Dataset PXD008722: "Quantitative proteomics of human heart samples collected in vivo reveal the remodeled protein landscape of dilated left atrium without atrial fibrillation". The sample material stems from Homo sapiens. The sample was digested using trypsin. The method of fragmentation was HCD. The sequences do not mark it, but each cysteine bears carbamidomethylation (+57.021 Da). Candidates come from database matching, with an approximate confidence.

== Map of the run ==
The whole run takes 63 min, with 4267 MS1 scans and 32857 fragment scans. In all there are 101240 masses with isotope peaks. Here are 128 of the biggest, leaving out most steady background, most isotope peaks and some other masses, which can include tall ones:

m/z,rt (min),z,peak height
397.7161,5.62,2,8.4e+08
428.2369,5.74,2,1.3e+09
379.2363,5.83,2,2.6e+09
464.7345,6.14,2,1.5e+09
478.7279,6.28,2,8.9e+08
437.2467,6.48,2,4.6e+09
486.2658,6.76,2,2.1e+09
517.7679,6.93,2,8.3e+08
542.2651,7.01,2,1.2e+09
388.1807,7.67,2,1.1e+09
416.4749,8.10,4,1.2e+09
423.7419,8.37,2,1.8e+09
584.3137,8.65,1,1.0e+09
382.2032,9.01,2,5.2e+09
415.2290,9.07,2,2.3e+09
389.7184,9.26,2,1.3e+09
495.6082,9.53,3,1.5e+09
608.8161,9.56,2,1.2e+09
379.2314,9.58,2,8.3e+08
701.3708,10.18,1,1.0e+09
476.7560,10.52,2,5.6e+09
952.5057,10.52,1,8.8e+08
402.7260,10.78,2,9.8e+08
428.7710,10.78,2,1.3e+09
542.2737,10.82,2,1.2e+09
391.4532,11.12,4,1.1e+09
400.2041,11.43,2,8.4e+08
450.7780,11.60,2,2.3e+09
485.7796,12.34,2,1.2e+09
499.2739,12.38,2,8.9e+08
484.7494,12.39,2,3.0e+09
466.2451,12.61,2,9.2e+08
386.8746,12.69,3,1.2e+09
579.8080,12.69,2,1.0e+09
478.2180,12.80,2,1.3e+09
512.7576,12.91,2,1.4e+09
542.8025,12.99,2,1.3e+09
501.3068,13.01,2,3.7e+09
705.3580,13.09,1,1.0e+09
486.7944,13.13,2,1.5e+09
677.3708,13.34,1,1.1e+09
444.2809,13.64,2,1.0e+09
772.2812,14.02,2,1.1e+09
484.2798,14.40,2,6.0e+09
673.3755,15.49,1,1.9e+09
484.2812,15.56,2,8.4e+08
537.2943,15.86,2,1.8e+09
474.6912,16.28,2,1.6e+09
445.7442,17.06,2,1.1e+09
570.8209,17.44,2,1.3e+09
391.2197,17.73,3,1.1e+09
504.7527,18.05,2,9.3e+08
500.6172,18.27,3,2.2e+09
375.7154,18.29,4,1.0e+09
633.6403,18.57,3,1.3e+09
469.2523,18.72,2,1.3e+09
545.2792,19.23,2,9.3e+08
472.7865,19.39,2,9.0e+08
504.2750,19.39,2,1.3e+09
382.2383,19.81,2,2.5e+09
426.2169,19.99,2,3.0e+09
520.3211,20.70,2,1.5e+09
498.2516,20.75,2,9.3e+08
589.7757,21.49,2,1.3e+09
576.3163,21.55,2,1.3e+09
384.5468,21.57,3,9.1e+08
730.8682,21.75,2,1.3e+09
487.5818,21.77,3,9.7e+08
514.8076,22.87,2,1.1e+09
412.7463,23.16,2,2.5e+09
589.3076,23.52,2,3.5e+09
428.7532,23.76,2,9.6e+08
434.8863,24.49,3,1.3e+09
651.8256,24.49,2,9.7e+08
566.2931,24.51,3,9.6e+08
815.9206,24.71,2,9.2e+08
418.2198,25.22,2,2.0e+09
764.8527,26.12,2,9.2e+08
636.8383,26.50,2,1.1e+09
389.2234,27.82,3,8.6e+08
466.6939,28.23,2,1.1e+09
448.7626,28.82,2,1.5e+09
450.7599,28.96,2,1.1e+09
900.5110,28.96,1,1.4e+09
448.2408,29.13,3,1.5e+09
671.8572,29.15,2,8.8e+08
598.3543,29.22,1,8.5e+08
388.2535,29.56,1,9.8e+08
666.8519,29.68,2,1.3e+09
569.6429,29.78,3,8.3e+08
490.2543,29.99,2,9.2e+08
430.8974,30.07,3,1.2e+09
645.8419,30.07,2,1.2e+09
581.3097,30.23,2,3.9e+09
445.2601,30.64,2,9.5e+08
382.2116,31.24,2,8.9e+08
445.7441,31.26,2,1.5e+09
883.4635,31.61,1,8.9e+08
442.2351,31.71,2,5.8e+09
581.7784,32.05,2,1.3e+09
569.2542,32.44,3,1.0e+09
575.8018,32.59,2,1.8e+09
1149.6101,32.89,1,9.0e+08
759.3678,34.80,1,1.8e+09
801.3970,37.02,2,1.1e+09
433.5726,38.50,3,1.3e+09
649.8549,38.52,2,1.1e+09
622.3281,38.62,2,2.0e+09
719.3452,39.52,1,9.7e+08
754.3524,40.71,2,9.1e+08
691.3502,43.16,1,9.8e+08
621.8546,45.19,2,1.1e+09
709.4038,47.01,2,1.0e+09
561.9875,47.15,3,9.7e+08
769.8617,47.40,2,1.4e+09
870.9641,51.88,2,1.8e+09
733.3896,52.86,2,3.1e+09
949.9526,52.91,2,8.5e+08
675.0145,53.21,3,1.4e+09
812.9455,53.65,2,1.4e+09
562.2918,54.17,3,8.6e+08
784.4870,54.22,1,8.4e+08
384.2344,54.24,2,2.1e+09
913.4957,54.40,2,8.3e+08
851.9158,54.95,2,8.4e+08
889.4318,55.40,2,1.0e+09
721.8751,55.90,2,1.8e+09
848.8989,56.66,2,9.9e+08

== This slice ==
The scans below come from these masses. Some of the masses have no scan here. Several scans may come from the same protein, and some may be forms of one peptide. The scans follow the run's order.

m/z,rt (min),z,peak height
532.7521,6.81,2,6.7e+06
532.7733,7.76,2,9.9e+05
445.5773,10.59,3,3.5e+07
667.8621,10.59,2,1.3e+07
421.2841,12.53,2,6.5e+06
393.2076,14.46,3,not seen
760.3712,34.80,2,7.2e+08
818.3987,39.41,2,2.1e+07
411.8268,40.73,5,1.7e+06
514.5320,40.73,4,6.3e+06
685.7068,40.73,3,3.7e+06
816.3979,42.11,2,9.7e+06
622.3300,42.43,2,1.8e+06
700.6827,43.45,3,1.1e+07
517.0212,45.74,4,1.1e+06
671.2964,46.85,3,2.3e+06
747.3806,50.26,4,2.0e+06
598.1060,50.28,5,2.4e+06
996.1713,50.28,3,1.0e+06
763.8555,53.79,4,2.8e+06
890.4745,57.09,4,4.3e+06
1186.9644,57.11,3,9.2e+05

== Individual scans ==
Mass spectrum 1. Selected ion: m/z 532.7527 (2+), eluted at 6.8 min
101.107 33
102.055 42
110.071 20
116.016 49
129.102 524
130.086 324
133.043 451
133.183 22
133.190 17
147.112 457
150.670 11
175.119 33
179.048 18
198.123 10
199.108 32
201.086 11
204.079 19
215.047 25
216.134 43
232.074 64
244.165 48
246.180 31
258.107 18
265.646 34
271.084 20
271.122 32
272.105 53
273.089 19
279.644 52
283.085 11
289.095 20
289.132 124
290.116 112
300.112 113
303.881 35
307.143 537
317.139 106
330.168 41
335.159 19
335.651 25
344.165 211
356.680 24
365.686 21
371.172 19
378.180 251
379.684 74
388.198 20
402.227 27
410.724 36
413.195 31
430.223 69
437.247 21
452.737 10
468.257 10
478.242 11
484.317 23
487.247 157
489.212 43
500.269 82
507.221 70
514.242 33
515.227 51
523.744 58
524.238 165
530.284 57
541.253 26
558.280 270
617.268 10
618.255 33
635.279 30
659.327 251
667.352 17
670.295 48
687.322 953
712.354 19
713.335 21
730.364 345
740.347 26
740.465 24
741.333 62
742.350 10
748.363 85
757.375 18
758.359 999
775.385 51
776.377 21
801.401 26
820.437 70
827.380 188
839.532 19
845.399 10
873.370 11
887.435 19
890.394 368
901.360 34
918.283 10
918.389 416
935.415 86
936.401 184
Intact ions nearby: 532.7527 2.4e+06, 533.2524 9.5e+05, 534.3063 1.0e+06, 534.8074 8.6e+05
Peaks accounted for: y1 +K (147.112) | y2 +C (307.143) | y3 +A (378.180) | y4 +E (507.221) | y5 +Q (635.279) | y6 +L (748.363) | y7 2+ +R (452.737) | b2 +CR (317.139) | b3 +L (430.223) | b4 +Q (558.280) | b4 2+ (279.644) | b5 +E (687.322) | b5 2+ (344.165) | b6 +A (758.359) | b6 2+ (379.684) | b7 +C (918.389) | y1-H2O (129.102) | y1-NH3 (130.086) | y2-H2O (289.132) | y2-NH3 (290.116) | y4-H2O (489.212) | y5-H2O (617.268) | y5-NH3 (618.255) | y7-NH3 (887.435) | b2-NH3 (300.112) | b3-NH3 (413.195) | b4-NH3 (541.253) | b5-NH3 (670.295) | b5-H2O 2+ (335.159) | b5-NH3 2+ (335.651) | b6-H2O (740.347) | b6-NH3 (741.333) | b6-NH3 2+ (371.172) | b7-NH3 (901.360) | a1 (133.043) | a3 (402.227) | a4 (530.284) | a5 (659.327) | a6 (730.364) | a7 (890.394) | parent-H2O 2+ (523.744) | parent-NH3 2+ (524.238) | internal EA (201.086) | internal AC-CO (204.079) | internal AC (232.074) | internal QE (258.107) | immonium K (101.107) | immonium E (102.055)
Peptide: CRLQEACK
ID confidence: very high
Also possible: none

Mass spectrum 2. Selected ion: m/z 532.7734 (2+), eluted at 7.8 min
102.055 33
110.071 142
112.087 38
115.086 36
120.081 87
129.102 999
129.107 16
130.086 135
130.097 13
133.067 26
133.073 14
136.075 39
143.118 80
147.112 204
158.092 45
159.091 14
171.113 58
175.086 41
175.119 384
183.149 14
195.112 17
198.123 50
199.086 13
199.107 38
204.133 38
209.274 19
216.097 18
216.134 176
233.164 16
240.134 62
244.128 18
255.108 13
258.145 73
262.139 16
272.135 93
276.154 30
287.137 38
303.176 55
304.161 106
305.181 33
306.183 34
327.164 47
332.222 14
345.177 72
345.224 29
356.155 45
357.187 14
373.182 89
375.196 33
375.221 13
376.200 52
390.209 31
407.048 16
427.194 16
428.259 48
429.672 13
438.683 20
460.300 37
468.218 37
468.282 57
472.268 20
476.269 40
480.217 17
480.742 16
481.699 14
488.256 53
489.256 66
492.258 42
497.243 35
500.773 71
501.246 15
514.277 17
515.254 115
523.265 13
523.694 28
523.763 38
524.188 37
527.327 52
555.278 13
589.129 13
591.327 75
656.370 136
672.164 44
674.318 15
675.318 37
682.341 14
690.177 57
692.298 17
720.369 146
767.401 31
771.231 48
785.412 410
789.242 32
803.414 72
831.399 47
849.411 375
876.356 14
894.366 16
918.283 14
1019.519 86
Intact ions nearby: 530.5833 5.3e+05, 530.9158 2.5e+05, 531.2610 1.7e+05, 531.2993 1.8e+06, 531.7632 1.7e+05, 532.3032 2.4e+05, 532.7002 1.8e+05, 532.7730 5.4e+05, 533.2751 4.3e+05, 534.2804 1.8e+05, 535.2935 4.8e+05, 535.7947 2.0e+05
Peaks accounted for: y1 +R (175.119) | y3 +AV (345.224) | y4 +M[+15.9949] (492.258) | y5 +V (591.327) | y6 +E (720.369) | y7 +E (849.411) | y8 2+ +K (489.256) | b2 +SK (216.134) | b3 +E (345.177) | y1-NH3 (158.092) | y4-CH4SO (428.259) | y5-CH4SO (527.327) | y6-CH4SO (656.370) | y7-CH4SO (785.412) | y7-H2O (831.399) | y8-NH3 2+ (480.742) | b2-H2O (198.123) | b2-NH3 (199.107) | b3-H2O (327.164) | b5-H2O (555.278) | parent-CH4SO 2+ (500.773) | parent-H2O 2+ (523.763) | immonium E (102.055) | immonium R-NH3 (112.087)
Peptide: SKEEVM[+15.9949]AVR
ID confidence: very high
Also possible: none

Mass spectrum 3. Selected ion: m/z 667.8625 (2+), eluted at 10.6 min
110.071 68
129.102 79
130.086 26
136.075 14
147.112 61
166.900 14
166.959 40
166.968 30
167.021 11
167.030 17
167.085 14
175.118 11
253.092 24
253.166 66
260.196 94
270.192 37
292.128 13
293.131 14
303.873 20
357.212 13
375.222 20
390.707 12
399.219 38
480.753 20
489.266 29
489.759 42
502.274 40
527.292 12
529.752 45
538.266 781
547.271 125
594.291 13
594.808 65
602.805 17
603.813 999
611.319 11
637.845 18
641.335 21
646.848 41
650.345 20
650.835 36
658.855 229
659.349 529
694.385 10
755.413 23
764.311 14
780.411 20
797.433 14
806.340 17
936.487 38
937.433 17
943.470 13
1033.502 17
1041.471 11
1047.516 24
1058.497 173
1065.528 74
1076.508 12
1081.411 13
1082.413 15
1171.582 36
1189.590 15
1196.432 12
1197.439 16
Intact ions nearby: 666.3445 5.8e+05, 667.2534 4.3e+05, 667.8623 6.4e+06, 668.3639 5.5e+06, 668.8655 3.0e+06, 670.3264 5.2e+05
Peaks accounted for: y1 +K (147.112) | y2 +L (260.196) | y3 +D (375.222) | y5 +RY (694.385) | y7 +QN (936.487) | y8 +E (1065.528) | y9 2+ +R (611.319) | b2 +IR (270.192) | b4 +EQ (527.292) | b5 +N (641.335) | b6 +R (797.433) | b6 2+ (399.219) | b7 2+ +Y (480.753) | b8 2+ +D (538.266) | b9 2+ +L (594.808) | y1-H2O (129.102) | y1-NH3 (130.086) | y3-H2O (357.212) | y8-H2O (1047.516) | y9-NH3 2+ (602.805) | b2-NH3 (253.166) | b6-NH3 (780.411) | b6-NH3 2+ (390.707) | b7-NH3 (943.470) | b8-NH3 (1058.497) | b8-NH3 2+ (529.752) | b9-NH3 (1171.582) | parent-H2O 2+ (658.855) | parent-NH3 2+ (659.349) | immonium Y (136.075)
Peptide: IREQNRYDLK
ID confidence: very high
Also possible: none

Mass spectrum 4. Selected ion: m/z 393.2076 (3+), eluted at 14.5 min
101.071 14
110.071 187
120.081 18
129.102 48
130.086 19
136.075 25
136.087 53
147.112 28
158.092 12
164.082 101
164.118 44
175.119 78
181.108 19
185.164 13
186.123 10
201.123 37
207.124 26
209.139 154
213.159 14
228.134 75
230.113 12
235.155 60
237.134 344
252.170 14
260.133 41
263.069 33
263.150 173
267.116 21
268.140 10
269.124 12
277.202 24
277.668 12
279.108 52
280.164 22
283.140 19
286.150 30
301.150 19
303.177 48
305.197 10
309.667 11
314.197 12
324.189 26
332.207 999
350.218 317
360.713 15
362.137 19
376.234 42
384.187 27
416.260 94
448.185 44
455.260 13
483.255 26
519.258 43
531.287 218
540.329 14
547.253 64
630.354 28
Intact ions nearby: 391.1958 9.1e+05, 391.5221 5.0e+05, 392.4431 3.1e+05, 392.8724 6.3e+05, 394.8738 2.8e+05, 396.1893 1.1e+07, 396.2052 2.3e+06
Peaks accounted for: y1 +R (175.119) | y2 +Q (303.177) | y3 +I (416.260) | y4 +D (531.287) | y5 +V (630.354) | b2 +GK (186.123) | b3 +D (301.150) | b4 +M[+15.9949] (448.185) | b5 +V (547.253) | y1-NH3 (158.092) | y2-NH3 (286.150) | b3-H2O (283.140) | b4-CH4SO (384.187) | b5-CH4SO (483.255) | a5 (519.258) | immonium Q (101.071)
Peptide: GKDM[+15.9949]VVDIQR via the M+1 peak
ID confidence: very high
Also possible: none

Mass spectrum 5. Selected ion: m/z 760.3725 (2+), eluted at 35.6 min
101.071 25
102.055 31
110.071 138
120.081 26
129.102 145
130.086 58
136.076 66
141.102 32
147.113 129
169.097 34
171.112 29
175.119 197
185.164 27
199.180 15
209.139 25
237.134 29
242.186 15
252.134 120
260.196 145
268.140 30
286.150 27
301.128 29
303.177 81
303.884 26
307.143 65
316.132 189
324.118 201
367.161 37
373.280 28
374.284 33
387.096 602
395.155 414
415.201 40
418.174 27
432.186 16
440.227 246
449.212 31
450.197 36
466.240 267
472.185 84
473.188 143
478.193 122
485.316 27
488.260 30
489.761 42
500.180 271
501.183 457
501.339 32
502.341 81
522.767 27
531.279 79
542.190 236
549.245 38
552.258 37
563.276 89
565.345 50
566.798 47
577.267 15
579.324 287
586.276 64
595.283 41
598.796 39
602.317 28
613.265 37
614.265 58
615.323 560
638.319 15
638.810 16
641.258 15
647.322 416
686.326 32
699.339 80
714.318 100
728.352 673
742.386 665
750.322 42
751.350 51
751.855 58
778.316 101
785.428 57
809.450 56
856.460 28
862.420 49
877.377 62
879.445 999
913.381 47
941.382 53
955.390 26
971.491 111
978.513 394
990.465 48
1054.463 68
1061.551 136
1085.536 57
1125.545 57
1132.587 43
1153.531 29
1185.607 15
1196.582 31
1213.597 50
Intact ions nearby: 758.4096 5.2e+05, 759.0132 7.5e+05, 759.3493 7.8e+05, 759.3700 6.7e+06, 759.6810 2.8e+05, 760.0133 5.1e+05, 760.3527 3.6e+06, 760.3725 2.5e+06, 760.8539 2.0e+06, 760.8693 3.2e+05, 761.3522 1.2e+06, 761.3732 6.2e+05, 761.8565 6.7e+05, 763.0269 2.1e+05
Peaks accounted for: y1 +K (147.113) | y2 +C (307.143) | y4 +NQ (549.245) | y8 (955.390) | b2 +[-17.0265]-QR (268.140) | b5 +ALL (565.345) | b7 +GY (785.428) | b8 +A (856.460) | b9 +D (971.491) | b10 +N (1085.536) | b11 +Q (1213.597) | y1-H2O (129.102) | y1-NH3 (130.086) | y3-NH3 (418.174) | b6-NH3 2+ (303.177) | parent-NH3 2+ (751.855) | immonium Q (101.071) | immonium Y (136.076)
Peptide: [-17.0265]-QRALLGYADNQCK
ID confidence: high
Also possible: none

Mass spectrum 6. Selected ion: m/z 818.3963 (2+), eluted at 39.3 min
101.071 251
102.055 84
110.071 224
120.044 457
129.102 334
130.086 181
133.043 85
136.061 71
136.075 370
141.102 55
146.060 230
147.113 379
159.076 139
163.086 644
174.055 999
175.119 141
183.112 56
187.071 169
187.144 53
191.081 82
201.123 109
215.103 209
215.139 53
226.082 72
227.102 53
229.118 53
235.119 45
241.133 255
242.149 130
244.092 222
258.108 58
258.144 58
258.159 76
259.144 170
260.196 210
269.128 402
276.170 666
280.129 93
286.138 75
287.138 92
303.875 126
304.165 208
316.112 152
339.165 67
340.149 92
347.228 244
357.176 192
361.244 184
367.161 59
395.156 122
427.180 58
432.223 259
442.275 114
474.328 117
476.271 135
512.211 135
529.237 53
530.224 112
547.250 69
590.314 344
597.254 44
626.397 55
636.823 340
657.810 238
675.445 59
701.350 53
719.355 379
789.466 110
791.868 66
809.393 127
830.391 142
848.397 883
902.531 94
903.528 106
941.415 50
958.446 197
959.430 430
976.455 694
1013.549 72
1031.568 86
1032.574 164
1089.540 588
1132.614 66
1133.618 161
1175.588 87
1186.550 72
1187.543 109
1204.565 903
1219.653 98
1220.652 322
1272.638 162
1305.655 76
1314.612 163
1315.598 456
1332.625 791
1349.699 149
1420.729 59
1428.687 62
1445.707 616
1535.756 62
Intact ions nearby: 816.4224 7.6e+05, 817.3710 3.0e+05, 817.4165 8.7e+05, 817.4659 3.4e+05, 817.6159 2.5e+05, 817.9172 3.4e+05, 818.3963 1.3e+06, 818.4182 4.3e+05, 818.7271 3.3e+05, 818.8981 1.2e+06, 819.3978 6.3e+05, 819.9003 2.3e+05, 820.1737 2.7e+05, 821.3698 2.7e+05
Peaks accounted for: y1 +K (147.113) | y2 +L (260.196) | y3 +S (347.228) | y4 +E (476.271) | y5 +N (590.314) | y6 +E (719.355) | y7 +E (848.397) | y8 +Q (976.455) | y9 +L (1089.540) | y10 +D (1204.565) | y11 +Q (1332.625) | y12 +L (1445.707) | b2 +W[+3.9949]L (304.165) | b3 +Q (432.223) | b4 +D (547.250) | y1-H2O (129.102) | y1-NH3 (130.086) | y6-H2O (701.350) | y7-H2O (830.391) | y8-H2O (958.446) | y8-NH3 (959.430) | y10-H2O (1186.550) | y10-NH3 (1187.543) | y11-H2O (1314.612) | y11-NH3 (1315.598) | y11-H2O 2+ (657.810) | y12-NH3 (1428.687) | b4-H2O (529.237) | b4-NH3 (530.224) | a1 (163.086) | a2 (276.170) | parent-H2O 2+ (809.393) | internal SL-H2O (183.112) | internal SL (201.123) | internal DL (229.118) | internal LQ (242.149) | internal QD (244.092) | internal QE (258.108) | internal LQD (357.176) | immonium Q (101.071) | immonium E (102.055)
Peptide: W[+3.9949]LQDLQEENESLK
ID confidence: high
Also possible: none

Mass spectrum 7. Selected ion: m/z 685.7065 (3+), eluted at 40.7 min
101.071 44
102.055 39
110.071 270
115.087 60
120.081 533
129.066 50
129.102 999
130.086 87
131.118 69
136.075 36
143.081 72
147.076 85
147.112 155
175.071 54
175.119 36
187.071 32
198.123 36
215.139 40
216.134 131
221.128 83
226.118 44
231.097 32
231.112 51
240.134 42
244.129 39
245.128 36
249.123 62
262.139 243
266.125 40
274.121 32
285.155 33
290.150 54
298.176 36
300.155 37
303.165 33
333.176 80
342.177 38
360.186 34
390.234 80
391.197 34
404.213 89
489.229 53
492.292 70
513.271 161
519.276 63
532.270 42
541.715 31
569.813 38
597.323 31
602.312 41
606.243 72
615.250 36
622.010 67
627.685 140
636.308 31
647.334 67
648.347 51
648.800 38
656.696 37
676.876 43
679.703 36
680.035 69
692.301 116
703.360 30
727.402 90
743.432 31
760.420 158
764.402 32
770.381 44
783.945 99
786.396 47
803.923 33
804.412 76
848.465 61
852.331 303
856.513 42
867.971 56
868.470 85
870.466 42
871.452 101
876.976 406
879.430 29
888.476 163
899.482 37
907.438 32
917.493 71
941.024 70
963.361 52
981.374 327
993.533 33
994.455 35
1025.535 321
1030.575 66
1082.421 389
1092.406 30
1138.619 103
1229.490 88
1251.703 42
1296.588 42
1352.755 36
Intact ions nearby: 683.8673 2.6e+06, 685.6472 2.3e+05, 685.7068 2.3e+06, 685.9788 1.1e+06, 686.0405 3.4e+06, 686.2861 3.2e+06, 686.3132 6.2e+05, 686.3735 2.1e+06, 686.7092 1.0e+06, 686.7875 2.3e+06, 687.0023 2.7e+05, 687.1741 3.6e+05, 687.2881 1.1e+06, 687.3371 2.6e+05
Peaks accounted for: y1 +K (147.112) | y2 +D (262.139) | y3 +K (390.234) | y4 +E (519.276) | y5 +Q (647.334) | y6 +L (760.420) | y7 +Q (888.476) | y8 +H (1025.535) | y8 2+ (513.271) | y9 +I (1138.619) | y9 2+ (569.813) | y10 +L (1251.703) | y11 +T (1352.755) | y11 2+ (676.876) | y12 2+ +T (727.402) | y13 2+ +L (783.945) | y14 2+ +E (848.465) | y15 2+ +G (876.976) | y16 2+ +K (941.024) | y16 3+ (627.685) | y17 3+ +S (656.696) | b2 +SS (175.071) | b3 +K (303.165) | b4 +G (360.186) | b5 +E (489.229) | b6 +L (602.312) | b7 +T (703.360) | b8 +T (804.412) | b9 +L (917.493) | b10 +I (1030.575) | b12 2+ +HQ (648.347) | y1-H2O (129.102) | y1-NH3 (130.086) | y2-H2O (244.129) | y7-H2O (870.466) | y7-NH3 (871.452) | y15-H2O 2+ (867.971) | y15-NH3 2+ (868.470) | b3-H2O (285.155) | b3-H2O 2+ (143.081) | b4-H2O (342.177) | b8-H2O (786.396) | b9-H2O (899.482) | a2 (147.076) | parent-H2O 3+ (679.703) | parent-NH3 3+ (680.035) | internal GE (187.071) | internal SK-H2O (198.123) | internal LT (215.139) | internal SK (216.134) | internal HQ (266.125) | internal GEL (300.155) | internal LIHQ (492.292) | immonium Q (101.071) | immonium E (102.055) | immonium H (110.071)
Peptide: SSKGELTTLIHQLQEKDK
ID confidence: very high
Also possible: none

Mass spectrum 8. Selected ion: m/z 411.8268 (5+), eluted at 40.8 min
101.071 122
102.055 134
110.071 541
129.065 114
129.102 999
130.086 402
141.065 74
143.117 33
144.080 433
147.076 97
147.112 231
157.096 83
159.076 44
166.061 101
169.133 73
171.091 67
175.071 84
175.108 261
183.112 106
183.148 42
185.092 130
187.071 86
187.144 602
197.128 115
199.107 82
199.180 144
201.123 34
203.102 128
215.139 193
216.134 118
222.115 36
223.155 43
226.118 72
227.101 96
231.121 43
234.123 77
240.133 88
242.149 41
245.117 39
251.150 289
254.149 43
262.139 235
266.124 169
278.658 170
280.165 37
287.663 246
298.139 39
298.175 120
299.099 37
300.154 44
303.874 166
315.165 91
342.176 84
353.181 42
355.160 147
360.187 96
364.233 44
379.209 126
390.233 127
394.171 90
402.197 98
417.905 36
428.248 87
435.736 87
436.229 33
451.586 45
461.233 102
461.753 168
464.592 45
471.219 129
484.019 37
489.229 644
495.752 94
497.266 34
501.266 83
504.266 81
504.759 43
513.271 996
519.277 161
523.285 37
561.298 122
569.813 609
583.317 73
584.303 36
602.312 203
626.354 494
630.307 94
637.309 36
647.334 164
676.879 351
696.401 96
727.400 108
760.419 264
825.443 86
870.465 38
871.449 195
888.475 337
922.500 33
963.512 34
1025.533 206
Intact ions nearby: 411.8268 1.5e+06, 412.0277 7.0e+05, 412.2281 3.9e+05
The same neutral mass as scan 7, at another charge and at about the same time. Recurring here: that scan's y5, y6, y7, y8, y8 2+, y9 2+, y11 2+ and y12 2+.
Peaks accounted for: y1 +K (147.112) | y2 +D (262.139) | y3 +K (390.233) | y4 +E (519.277) | y5 +Q (647.334) | y6 +L (760.419) | y7 +Q (888.475) | y8 +H (1025.533) | y8 2+ (513.271) | y9 2+ +I (569.813) | y10 2+ +L (626.354) | y10 3+ (417.905) | y11 2+ +T (676.879) | y11 3+ (451.586) | y12 2+ +T (727.400) | b2 +SS (175.071) | b4 +KG (360.187) | b5 +E (489.229) | b5 2+ (245.117) | b6 +L (602.312) | y1-H2O (129.102) | y1-NH3 (130.086) | y4-H2O (501.266) | y5-NH3 (630.307) | y5-H2O 2+ (315.165) | y7-H2O (870.465) | y7-NH3 (871.449) | y7-H2O 2+ (435.736) | y7-NH3 2+ (436.229) | y8-H2O 2+ (504.266) | y8-NH3 2+ (504.759) | y9-NH3 2+ (561.298) | b4-H2O (342.176) | b5-H2O (471.219) | b6-H2O (584.303) | a2 (147.076) | a5 (461.233) | internal GE-CO (159.076) | internal TT-CO (175.108) | internal TT-H2O (185.092) | internal GE (187.071) | internal LT-CO (187.144) | internal LT-H2O (197.128) | internal TT (203.102) | internal LT (215.139) | internal SK (216.134) | internal IH-CO (223.155) | internal QL (242.149) | internal IH (251.150) | internal HQ (266.124) | internal GEL (300.154) | internal LIH (364.233) | internal IHQ (379.209) | internal SKGE (402.197) | internal KGEL (428.248) | immonium Q (101.071) | immonium E (102.055) | immonium H (110.071)
Peptide: SSKGELTTLIHQLQEKDK
ID confidence: very high
Also possible: none

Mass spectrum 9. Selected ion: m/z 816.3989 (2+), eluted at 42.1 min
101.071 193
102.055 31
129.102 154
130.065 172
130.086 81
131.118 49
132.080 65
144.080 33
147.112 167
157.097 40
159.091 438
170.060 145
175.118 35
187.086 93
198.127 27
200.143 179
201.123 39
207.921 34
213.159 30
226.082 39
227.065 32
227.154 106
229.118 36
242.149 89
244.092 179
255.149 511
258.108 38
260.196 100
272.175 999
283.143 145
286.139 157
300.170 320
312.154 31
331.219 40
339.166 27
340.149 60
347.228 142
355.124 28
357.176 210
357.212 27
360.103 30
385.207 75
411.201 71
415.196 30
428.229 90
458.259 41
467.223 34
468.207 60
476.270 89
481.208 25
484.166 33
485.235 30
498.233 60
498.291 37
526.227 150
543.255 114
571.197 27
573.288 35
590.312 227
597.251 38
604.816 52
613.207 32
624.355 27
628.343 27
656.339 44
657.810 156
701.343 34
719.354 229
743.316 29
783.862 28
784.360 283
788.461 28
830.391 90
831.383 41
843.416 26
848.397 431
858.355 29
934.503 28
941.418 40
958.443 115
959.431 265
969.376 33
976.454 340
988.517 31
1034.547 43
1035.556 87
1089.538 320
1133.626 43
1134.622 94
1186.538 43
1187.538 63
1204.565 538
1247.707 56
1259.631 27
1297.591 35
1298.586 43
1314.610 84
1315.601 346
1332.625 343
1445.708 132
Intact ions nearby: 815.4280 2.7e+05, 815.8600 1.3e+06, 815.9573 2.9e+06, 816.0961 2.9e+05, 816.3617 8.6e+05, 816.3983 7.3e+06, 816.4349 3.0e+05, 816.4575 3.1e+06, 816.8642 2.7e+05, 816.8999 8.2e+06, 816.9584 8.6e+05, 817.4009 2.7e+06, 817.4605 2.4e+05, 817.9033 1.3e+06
Against scan 6, this peptide measures about 3.99 Da lighter. The peaks in common include scan 6's y5, y6, y7, y8, y9, y10, y11 and y12. Shifted by that mass: that scan's b2 to 300.170, b3 to 428.229, b4 to 543.255.
Peaks accounted for: y1 +K (147.112) | y2 +L (260.196) | y3 +S (347.228) | y4 +E (476.270) | y5 +N (590.312) | y6 +E (719.354) | y7 +E (848.397) | y8 +Q (976.454) | y9 +L (1089.538) | y10 +D (1204.565) | y11 +Q (1332.625) | y12 +L (1445.708) | b2 +WL (300.170) | b3 +Q (428.229) | b4 +D (543.255) | b5 +L (656.339) | y1-H2O (129.102) | y1-NH3 (130.086) | y4-H2O (458.259) | y5-NH3 (573.288) | y6-H2O (701.343) | y7-H2O (830.391) | y8-H2O (958.443) | y8-NH3 (959.431) | y10-NH3 (1187.538) | y11-H2O (1314.610) | y11-NH3 (1315.601) | y11-H2O 2+ (657.810) | b3-NH3 (411.201) | b4-NH3 (526.227) | a2 (272.175) | a5 (628.343) | internal SL (201.123) | internal DL (229.118) | internal LQ (242.149) | internal QD (244.092) | internal QE (258.108) | internal LQD (357.176) | internal QDLQ (485.235) | immonium Q (101.071) | immonium E (102.055) | immonium W (159.091)
Peptide: WLQDLQEENESLK
ID confidence: very high
Also possible: none

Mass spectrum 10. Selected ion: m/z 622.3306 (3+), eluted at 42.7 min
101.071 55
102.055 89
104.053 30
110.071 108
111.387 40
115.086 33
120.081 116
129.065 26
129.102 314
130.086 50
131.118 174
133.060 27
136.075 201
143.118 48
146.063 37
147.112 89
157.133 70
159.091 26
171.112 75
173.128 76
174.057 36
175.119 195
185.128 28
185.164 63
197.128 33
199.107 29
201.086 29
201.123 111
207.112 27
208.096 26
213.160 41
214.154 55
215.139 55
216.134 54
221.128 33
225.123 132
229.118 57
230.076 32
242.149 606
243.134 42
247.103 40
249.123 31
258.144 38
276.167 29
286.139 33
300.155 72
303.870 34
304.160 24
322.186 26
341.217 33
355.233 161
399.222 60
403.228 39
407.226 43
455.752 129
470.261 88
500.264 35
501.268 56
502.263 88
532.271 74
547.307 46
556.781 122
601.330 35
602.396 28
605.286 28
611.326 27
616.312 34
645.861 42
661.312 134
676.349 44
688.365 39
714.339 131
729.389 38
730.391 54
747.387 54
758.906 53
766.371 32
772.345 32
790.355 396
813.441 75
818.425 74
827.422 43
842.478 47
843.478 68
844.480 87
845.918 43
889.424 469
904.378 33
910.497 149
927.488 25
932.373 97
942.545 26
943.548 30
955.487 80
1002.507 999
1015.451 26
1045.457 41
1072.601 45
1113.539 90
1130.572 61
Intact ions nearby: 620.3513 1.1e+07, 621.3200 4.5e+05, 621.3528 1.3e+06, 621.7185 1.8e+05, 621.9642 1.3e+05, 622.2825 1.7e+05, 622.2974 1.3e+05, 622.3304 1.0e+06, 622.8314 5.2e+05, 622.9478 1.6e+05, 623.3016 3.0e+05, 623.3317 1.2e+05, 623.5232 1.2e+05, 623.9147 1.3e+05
Peaks accounted for: y1 +R (175.119) | y2 +E (304.160) | y3 +V (403.228) | y7 (813.441) | y7 2+ (407.226) | y8 +P (910.497) | y8 2+ (455.752) | b6 (714.339) | b7 +L (827.422) | b8 +Q (955.487) | a8 (927.488) | immonium Q (101.071) | immonium E (102.055)
Peptide: ARELEDLQPPEALVER
ID confidence: high
Also possible: none

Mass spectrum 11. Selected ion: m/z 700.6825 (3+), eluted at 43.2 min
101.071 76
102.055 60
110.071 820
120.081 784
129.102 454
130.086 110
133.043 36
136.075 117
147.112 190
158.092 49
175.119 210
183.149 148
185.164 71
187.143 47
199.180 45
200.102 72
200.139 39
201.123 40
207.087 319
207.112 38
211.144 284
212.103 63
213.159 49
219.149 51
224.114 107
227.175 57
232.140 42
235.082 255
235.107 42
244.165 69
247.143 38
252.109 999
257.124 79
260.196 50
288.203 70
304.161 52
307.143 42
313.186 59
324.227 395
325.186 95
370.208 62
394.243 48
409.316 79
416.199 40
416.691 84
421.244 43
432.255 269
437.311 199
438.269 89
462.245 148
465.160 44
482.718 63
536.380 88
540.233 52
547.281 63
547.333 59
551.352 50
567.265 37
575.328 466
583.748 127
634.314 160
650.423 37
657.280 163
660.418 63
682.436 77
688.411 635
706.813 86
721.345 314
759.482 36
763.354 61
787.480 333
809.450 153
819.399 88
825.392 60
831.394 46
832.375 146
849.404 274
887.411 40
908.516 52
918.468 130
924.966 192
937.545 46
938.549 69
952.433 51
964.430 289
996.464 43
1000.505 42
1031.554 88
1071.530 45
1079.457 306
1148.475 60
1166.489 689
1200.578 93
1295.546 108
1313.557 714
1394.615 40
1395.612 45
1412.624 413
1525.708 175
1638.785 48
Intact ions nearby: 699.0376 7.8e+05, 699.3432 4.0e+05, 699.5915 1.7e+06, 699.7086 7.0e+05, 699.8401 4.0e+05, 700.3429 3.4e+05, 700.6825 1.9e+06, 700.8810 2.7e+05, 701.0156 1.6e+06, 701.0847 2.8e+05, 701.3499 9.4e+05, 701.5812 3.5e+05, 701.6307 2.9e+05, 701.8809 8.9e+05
Peaks accounted for: y1 +R (175.119) | y2 +E (304.161) | y3 +K (432.255) | y4 +D (547.281) | y5 +S (634.314) | y6 +S (721.345) | y7 +Q (849.404) | y8 +D (964.430) | y8 2+ (482.718) | y9 +D (1079.457) | y9 2+ (540.233) | y10 +S (1166.489) | y10 2+ (583.748) | y11 +F (1313.557) | y11 2+ (657.280) | y12 +V (1412.624) | y12 2+ (706.813) | y13 +I (1525.708) | y13 2+ (763.354) | y14 +L (1638.785) | y16 2+ +PL (924.966) | b2 +HN (252.109) | b4 +PL (462.245) | b5 +L (575.328) | b6 +I (688.411) | b7 +V (787.480) | b7 2+ (394.243) | y1-NH3 (158.092) | y7-H2O (831.394) | y7-NH3 (832.375) | y7-H2O 2+ (416.199) | y7-NH3 2+ (416.691) | y10-H2O (1148.475) | y11-H2O (1295.546) | y12-H2O (1394.615) | b2-NH3 (235.082) | a2 (224.114) | a5 (547.333) | a6 (660.418) | a7 (759.482) | internal PL-CO (183.149) | internal IV-CO (185.164) | internal LL-CO (199.180) | internal FS-CO (207.112) | internal PL (211.144) | internal NP (212.103) | internal IV (213.159) | internal VF-CO (219.149) | internal LL (227.175) | internal FS (235.107) | internal VF (247.143) | internal PLL (324.227) | internal NPL (325.186) | internal PLLI (437.311) | internal NPLL (438.269) | internal FSDD (465.160) | internal PLLIV (536.380) | immonium Q (101.071) | immonium E (102.055) | immonium H (110.071) | immonium F (120.081) | y12-H2O isotope (1395.612)
Peptide: HNPLLIVFSDDQSSDKER
ID confidence: very high
Also possible: none

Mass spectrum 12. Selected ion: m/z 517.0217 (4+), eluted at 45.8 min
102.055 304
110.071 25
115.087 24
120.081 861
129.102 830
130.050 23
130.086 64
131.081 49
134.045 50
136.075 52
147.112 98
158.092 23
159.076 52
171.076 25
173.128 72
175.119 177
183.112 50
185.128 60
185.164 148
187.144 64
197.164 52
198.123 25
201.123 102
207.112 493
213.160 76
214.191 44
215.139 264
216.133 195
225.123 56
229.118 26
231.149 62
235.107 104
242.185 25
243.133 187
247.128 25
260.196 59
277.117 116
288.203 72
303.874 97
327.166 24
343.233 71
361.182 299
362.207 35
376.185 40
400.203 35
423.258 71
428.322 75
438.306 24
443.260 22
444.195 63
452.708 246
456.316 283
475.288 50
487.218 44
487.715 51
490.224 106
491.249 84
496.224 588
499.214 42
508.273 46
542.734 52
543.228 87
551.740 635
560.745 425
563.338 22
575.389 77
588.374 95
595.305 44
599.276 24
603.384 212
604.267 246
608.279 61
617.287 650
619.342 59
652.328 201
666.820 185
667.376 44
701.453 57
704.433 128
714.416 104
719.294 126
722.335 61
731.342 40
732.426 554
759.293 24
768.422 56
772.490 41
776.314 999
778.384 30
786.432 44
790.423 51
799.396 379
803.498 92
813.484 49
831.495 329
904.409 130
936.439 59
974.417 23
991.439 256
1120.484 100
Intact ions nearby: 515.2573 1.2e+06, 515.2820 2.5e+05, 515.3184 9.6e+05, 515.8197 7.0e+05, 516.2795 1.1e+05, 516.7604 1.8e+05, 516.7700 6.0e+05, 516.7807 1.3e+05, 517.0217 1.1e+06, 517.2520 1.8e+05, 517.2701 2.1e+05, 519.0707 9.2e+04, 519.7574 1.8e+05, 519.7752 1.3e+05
Peaks accounted for: y1 +R (175.119) | y3 +GE (361.182) | y4 +E (490.224) | y5 +N (604.267) | y6 +D (719.294) | y7 +G (776.314) | y8 +K (904.409) | y8 2+ (452.708) | y9 +S (991.439) | y9 2+ (496.224) | y10 +E (1120.484) | y10 2+ (560.745) | y11 2+ +L (617.287) | y12 2+ +V (666.820) | y13 2+ +E (731.342) | b2 +KI (242.185) | b3 +T (343.233) | b4 +I (456.316) | b5 +F (603.384) | b6 +E (732.426) | b7 +V (831.495) | y1-NH3 (158.092) | y7-NH3 (759.293) | y8-NH3 2+ (444.195) | y9-NH3 (974.417) | y9-H2O 2+ (487.218) | y9-NH3 2+ (487.715) | y10-H2O 2+ (551.740) | y11-H2O 2+ (608.279) | y13-H2O 2+ (722.335) | b4-H2O (438.306) | b6-H2O (714.416) | b7-H2O (813.484) | a2 (214.191) | a4 (428.322) | a5 (575.389) | a6 (704.433) | a7 (803.498) | internal VL-CO (185.164) | internal IT-CO (187.144) | internal SK-H2O (198.123) | internal EV-CO (201.123) | internal VL (213.160) | internal IT (215.139) | internal SK (216.133) | internal LE-H2O (225.123) | internal EV (229.118) | internal LE (243.133) | internal FE (277.117) | internal TIF (362.207) | internal FEV (376.185) | internal ITIF (475.288) | internal TIFE (491.249) | immonium E (102.055) | immonium F (120.081)
Peptide: KITIFEVLESKGDNEGER via the M+1 peak
ID confidence: very high
Also possible: none

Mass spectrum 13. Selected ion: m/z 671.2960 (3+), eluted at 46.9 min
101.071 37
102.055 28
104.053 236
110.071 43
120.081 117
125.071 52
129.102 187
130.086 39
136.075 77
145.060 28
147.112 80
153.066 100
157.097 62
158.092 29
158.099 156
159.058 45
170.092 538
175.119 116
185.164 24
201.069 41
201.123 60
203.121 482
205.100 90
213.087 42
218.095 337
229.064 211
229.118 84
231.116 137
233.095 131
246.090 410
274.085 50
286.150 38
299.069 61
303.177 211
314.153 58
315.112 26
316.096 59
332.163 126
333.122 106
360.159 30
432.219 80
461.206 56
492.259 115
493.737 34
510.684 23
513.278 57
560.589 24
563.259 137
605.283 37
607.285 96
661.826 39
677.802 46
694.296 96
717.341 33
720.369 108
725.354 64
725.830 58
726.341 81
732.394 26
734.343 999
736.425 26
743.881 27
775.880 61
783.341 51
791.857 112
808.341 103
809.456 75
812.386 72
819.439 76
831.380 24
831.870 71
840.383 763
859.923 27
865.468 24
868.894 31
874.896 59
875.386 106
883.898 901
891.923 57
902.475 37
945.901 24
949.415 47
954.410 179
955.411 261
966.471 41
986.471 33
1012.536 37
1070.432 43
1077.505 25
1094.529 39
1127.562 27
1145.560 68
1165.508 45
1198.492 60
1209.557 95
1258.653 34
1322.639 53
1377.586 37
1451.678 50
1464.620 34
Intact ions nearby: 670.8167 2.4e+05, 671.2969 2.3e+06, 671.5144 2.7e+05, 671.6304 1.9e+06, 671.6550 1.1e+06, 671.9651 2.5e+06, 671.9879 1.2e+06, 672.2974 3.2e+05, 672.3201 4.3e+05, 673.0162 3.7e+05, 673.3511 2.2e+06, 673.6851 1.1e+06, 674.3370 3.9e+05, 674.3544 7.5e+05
Peaks accounted for: y1 +R (175.119) | y2 +Q (303.177) | y3 +E (432.219) | y4 +M (563.259) | y5 +M (694.296) | y6 +N (808.341) | y7 +F (955.411) | y8 +D (1070.432) | y9 +Q (1198.492) | y10 2+ +R (677.802) | y11 2+ +L (734.343) | y12 2+ +D (791.857) | y13 2+ +P (840.383) | y13 3+ (560.589) | y14 2+ +S (883.898) | y15 2+ +M (949.415) | b2 +NM (246.090) | b3 +S (333.122) | y1-NH3 (158.092) | y2-NH3 (286.150) | y11-NH3 2+ (725.830) | y12-NH3 2+ (783.341) | y13-H2O 2+ (831.380) | y13-NH3 2+ (831.870) | y14-H2O 2+ (874.896) | y14-NH3 2+ (875.386) | b2-NH3 (229.064) | b3-H2O (315.112) | b3-NH3 (316.096) | a2 (218.095) | internal DL-CO (201.123) | internal PD (213.087) | internal DL (229.118) | internal DLRQ (513.278) | internal PDLRQD (725.354) | immonium Q (101.071) | immonium E (102.055) | immonium M (104.053) | immonium F (120.081)
Peptide: NMSPDLRQDFNMMEQR
ID confidence: very high
Also possible: none

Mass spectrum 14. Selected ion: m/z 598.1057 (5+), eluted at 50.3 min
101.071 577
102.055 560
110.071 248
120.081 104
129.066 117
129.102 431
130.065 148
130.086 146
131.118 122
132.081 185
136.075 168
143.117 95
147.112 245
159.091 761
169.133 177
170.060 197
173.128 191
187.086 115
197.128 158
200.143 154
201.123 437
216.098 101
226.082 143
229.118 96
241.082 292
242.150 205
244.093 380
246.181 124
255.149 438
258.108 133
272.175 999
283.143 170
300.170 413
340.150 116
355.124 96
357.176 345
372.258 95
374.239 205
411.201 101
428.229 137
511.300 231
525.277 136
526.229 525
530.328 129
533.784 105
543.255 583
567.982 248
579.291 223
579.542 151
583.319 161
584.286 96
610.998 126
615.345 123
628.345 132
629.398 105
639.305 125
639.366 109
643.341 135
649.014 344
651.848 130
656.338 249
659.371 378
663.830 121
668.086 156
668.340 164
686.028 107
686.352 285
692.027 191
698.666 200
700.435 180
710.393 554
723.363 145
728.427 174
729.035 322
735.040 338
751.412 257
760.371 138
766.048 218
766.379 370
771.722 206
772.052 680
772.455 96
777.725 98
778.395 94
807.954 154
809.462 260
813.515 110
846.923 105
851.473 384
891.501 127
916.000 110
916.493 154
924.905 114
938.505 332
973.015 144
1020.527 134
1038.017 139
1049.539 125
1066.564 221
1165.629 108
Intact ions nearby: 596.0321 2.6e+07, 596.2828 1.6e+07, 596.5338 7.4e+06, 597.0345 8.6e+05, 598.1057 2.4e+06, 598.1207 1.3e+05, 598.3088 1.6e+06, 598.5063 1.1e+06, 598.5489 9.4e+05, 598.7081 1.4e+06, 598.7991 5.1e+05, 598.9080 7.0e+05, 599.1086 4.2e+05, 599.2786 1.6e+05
Against scan 9, the neutral mass is about 1354.71 Da heavier. Shared peaks include scan 9's b2, b3, b4, b5 and y1.
Peaks accounted for: y1 +K (147.112) | y3 +NL (374.239) | y4 +H (511.300) | y6 +AQ (710.393) | y7 +V (809.462) | y8 +E (938.505) | y9 +Q (1066.564) | y9 2+ (533.784) | y10 +V (1165.629) | y10 2+ (583.319) | y11 2+ +H (651.848) | y13 2+ +KA (751.412) | y14 2+ +L (807.954) | y15 2+ +S (851.473) | y15 3+ (567.982) | y16 2+ +E (916.000) | y16 3+ (610.998) | y17 2+ +N (973.015) | y17 3+ (649.014) | y18 3+ +E (692.027) | y19 3+ +E (735.040) | y20 3+ +Q (777.725) | b2 +WL (300.170) | b3 +Q (428.229) | b4 +D (543.255) | b5 +L (656.338) | y1-H2O (129.102) | y1-NH3 (130.086) | y9-NH3 (1049.539) | y9-NH3 2+ (525.277) | y11-NH3 2+ (643.341) | b3-NH3 (411.201) | b4-NH3 (526.229) | a2 (272.175) | a5 (628.345) | internal SL-CO (173.128) | internal SL (201.123) | internal QD-CO (216.098) | internal DL (229.118) | internal LQ (242.150) | internal QD (244.093) | internal QE (258.108) | internal LQD (357.176) | immonium Q (101.071) | immonium E (102.055) | immonium H (110.071) | immonium W (159.091)
Peptide: WLQDLQEENESLKAHVQEVAQHNLK
ID confidence: very high
Also possible: none

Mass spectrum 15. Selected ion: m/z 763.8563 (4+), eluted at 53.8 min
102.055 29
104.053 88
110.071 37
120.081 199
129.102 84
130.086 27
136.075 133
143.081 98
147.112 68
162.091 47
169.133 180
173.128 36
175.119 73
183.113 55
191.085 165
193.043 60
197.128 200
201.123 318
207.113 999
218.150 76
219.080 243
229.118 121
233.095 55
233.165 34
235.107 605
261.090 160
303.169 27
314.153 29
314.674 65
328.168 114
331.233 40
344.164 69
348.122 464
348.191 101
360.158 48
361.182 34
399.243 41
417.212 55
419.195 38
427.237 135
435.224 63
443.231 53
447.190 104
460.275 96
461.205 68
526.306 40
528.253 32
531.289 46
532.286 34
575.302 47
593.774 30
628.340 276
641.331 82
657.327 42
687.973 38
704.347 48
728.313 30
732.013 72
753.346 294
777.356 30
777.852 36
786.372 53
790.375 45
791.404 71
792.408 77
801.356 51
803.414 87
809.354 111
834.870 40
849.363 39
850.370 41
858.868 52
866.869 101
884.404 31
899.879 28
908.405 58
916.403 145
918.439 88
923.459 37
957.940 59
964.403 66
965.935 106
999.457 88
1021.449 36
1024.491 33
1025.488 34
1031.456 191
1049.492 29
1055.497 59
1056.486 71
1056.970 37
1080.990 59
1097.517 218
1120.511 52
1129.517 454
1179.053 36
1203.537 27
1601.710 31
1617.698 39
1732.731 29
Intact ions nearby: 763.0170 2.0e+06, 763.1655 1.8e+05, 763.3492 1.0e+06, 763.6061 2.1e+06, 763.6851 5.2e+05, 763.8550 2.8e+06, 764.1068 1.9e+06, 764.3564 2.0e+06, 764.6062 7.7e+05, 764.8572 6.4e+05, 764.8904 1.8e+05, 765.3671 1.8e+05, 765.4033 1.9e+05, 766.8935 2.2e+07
Peaks accounted for: y1 +K (147.112) | y2 +A (218.150) | y3 +L (331.233) | y4 +E (460.275) | y5 +D (575.302) | y6 +E (704.347) | y7 +V (803.414) | y8 +D (918.439) | y9 +H (1055.497) | y9 2+ (528.253) | y14 (1617.698) | y14 2+ (809.354) | y15 +N[+0.9840] (1732.731) | y15 2+ (866.869) | y16 2+ +V (916.403) | y17 2+ +V (965.935) | y18 2+ +M (1031.456) | y18 3+ (687.973) | y19 2+ +V (1080.990) | y20 2+ +P (1129.517) | y20 3+ (753.346) | y21 2+ +V (1179.053) | y21 3+ (786.372) | b2 +SF (235.107) | b3 +I (348.191) | b4 +S (435.224) | y1-H2O (129.102) | y1-NH3 (130.086) | y2-NH3 (201.123) | y6-NH3 2+ (344.164) | y14-CH4SO 2+ (777.356) | y15-CH4SO 2+ (834.870) | y16-CH4SO 2+ (884.404) | y18-CH4SO 2+ (999.457) | y20-CH4SO 2+ (1097.517) | y20-H2O 2+ (1120.511) | b4-H2O (417.212) | a2 (207.113) | internal VP-CO (169.133) | internal SM-CO (191.085) | internal VP (197.128) | internal SM (219.080) | internal EV (229.118) | internal ME-CO (233.095) | internal ME (261.090) | internal PVM (328.168) | internal SME (348.122) | internal MEV (360.158) | internal VPVM (427.237) | internal SMEV (447.190) | internal ISME (461.205) | internal PVMVV (526.306) | internal PVMVVN[+0.9840] (641.331) | immonium E (102.055) | immonium M (104.053) | immonium H (110.071) | immonium F (120.081) | y14-CH4SO 2+ isotope (777.852)
Peptide: SFISMEVPVMVVN[+0.9840]GKDDM[+15.9949]HDVEDELAK via the M+1 peak
ID confidence: high
Also possible: none

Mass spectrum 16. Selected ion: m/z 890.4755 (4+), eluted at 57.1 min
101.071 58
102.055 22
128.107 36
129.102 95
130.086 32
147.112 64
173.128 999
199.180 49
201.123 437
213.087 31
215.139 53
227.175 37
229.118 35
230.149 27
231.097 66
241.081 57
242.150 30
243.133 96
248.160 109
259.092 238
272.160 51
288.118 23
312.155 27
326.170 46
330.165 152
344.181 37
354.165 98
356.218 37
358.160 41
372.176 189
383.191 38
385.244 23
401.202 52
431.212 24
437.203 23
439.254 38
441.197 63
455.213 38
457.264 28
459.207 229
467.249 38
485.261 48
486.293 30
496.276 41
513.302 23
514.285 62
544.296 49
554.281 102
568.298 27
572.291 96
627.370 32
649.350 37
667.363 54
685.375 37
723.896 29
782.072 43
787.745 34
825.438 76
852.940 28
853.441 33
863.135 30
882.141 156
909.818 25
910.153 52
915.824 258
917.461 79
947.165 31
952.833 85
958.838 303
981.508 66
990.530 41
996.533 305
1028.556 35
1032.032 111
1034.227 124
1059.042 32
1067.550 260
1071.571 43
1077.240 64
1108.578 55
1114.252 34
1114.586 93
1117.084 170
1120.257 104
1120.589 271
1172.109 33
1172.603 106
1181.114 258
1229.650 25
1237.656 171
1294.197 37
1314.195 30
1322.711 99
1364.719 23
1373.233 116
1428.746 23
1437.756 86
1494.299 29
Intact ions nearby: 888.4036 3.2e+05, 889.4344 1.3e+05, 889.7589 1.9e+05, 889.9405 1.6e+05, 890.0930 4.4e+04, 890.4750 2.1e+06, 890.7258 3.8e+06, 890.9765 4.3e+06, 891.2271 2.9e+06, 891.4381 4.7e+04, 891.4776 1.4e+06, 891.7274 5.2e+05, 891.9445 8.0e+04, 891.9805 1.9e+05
Peaks accounted for: y1 +K (147.112) | y2 +T (248.160) | y6 (649.350) | y13 2+ (723.896) | y15 2+ +EE (852.940) | y16 2+ +E (917.461) | y17 2+ +K (981.508) | y18 2+ +T (1032.032) | y19 2+ +A (1067.550) | y20 2+ +V (1117.084) | y21 2+ +Q (1181.114) | y21 3+ (787.745) | y22 2+ +I (1237.656) | y22 3+ (825.438) | y23 2+ +L (1294.197) | y23 3+ (863.135) | y24 2+ +G (1322.711) | y24 3+ (882.141) | y25 2+ +T (1373.233) | y25 3+ (915.824) | y26 2+ +E (1437.756) | y26 3+ (958.838) | y27 2+ +L (1494.299) | y27 3+ (996.533) | y28 3+ +L (1034.227) | y29 3+ +E (1077.240) | y30 3+ +E (1120.257) | b2 +TV (201.123) | b3 +E (330.165) | b4 +E (459.207) | b5 +L (572.291) | b6 +L (685.375) | y1-H2O (129.102) | y1-NH3 (130.086) | y2-H2O (230.149) | y19-NH3 2+ (1059.042) | y20-NH3 2+ (1108.578) | y21-H2O 2+ (1172.109) | y21-NH3 2+ (1172.603) | y24-NH3 2+ (1314.195) | y25-NH3 2+ (1364.719) | y26-H2O 2+ (1428.746) | b3-H2O (312.155) | b4-H2O (441.197) | b5-H2O (554.281) | a2 (173.128) | a4 (431.212) | a5 (544.296) | internal LL-CO (199.180) | internal ET-H2O (213.087) | internal LT (215.139) | internal LL (227.175) | internal VE (229.118) | internal ET (231.097) | internal EE-H2O (241.081) | internal IQ (242.150) | internal EL (243.133) | internal EE (259.092) | internal TGL (272.160) | internal ETG (288.118) | internal LET-H2O (326.170) | internal LET (344.181) | internal EEL-H2O (354.165) | internal ELL (356.218) | internal VEE (358.160) | internal EEL (372.176) | internal TGLI (385.244) | internal LETG (401.202) | internal LLET (457.264) | internal EELL (485.261) | immonium Q (101.071) | immonium E (102.055) | y15 2+ isotope (853.441) | y30 3+ isotope (1120.589)
Peptide: TVEELLETGLIQVATKEEELNAIRTENSSLTK
ID confidence: very high
Also possible: none

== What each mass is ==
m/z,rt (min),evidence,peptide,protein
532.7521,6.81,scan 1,CRLQEACK,PRKAR2A
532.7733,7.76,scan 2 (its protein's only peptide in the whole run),SKEEVM[+15.9949]AVR,EVI5L (rests on one peptide)
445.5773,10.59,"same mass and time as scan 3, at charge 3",IREQNRYDLK,ADD3
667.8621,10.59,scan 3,IREQNRYDLK,ADD3
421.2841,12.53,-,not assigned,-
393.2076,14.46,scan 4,GKDM[+15.9949]VVDIQR via the M+1 peak,NUDC
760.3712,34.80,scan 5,[-17.0265]-QRALLGYADNQCK,GLOD4
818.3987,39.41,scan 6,W[+3.9949]LQDLQEENESLK,KTN1
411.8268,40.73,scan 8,SSKGELTTLIHQLQEKDK,KTN1
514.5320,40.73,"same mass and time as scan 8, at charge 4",SSKGELTTLIHQLQEKDK,KTN1
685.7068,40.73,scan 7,SSKGELTTLIHQLQEKDK,KTN1
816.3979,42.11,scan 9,WLQDLQEENESLK,KTN1
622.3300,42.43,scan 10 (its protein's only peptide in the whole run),ARELEDLQPPEALVER,ITPKB (rests on one peptide)
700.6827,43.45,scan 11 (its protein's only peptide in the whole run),HNPLLIVFSDDQSSDKER,BMP10 (rests on one peptide)
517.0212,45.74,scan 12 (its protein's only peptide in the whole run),KITIFEVLESKGDNEGER via the M+1 peak,BMP10 (rests on one peptide)
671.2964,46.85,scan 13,NMSPDLRQDFNMMEQR,ADD3
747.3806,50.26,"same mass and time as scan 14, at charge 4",WLQDLQEENESLKAHVQEVAQHNLK,KTN1
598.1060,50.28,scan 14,WLQDLQEENESLKAHVQEVAQHNLK,KTN1
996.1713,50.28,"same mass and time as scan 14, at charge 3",WLQDLQEENESLKAHVQEVAQHNLK,KTN1
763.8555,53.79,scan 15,SFISMEVPVMVVN[+0.9840]GKDDM[+15.9949]HDVEDELAK via the M+1 peak,ADD3
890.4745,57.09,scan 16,TVEELLETGLIQVATKEEELNAIRTENSSLTK,KTN1
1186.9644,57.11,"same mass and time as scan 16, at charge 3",TVEELLETGLIQVATKEEELNAIRTENSSLTK,KTN1

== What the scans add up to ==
- Scans 3, 13 and 15: 3 peptides of Gamma-adducin (ADD3, Q9UEY8). These scans cover residues 40-55, 508-517 and 618-644 of its 706 residues.
- Scans 6, 7, 8, 9, 14 and 16: 4 peptides of Kinectin (KTN1, Q86UP2). These scans cover residues 322-339, 746-777 and 896-920 of its 1357 residues.
- Scans 11 and 12: 2 peptides of Bone morphogenetic protein 10 (BMP10, O95393). These scans cover residues 164-181 and 249-266 of its 424 residues.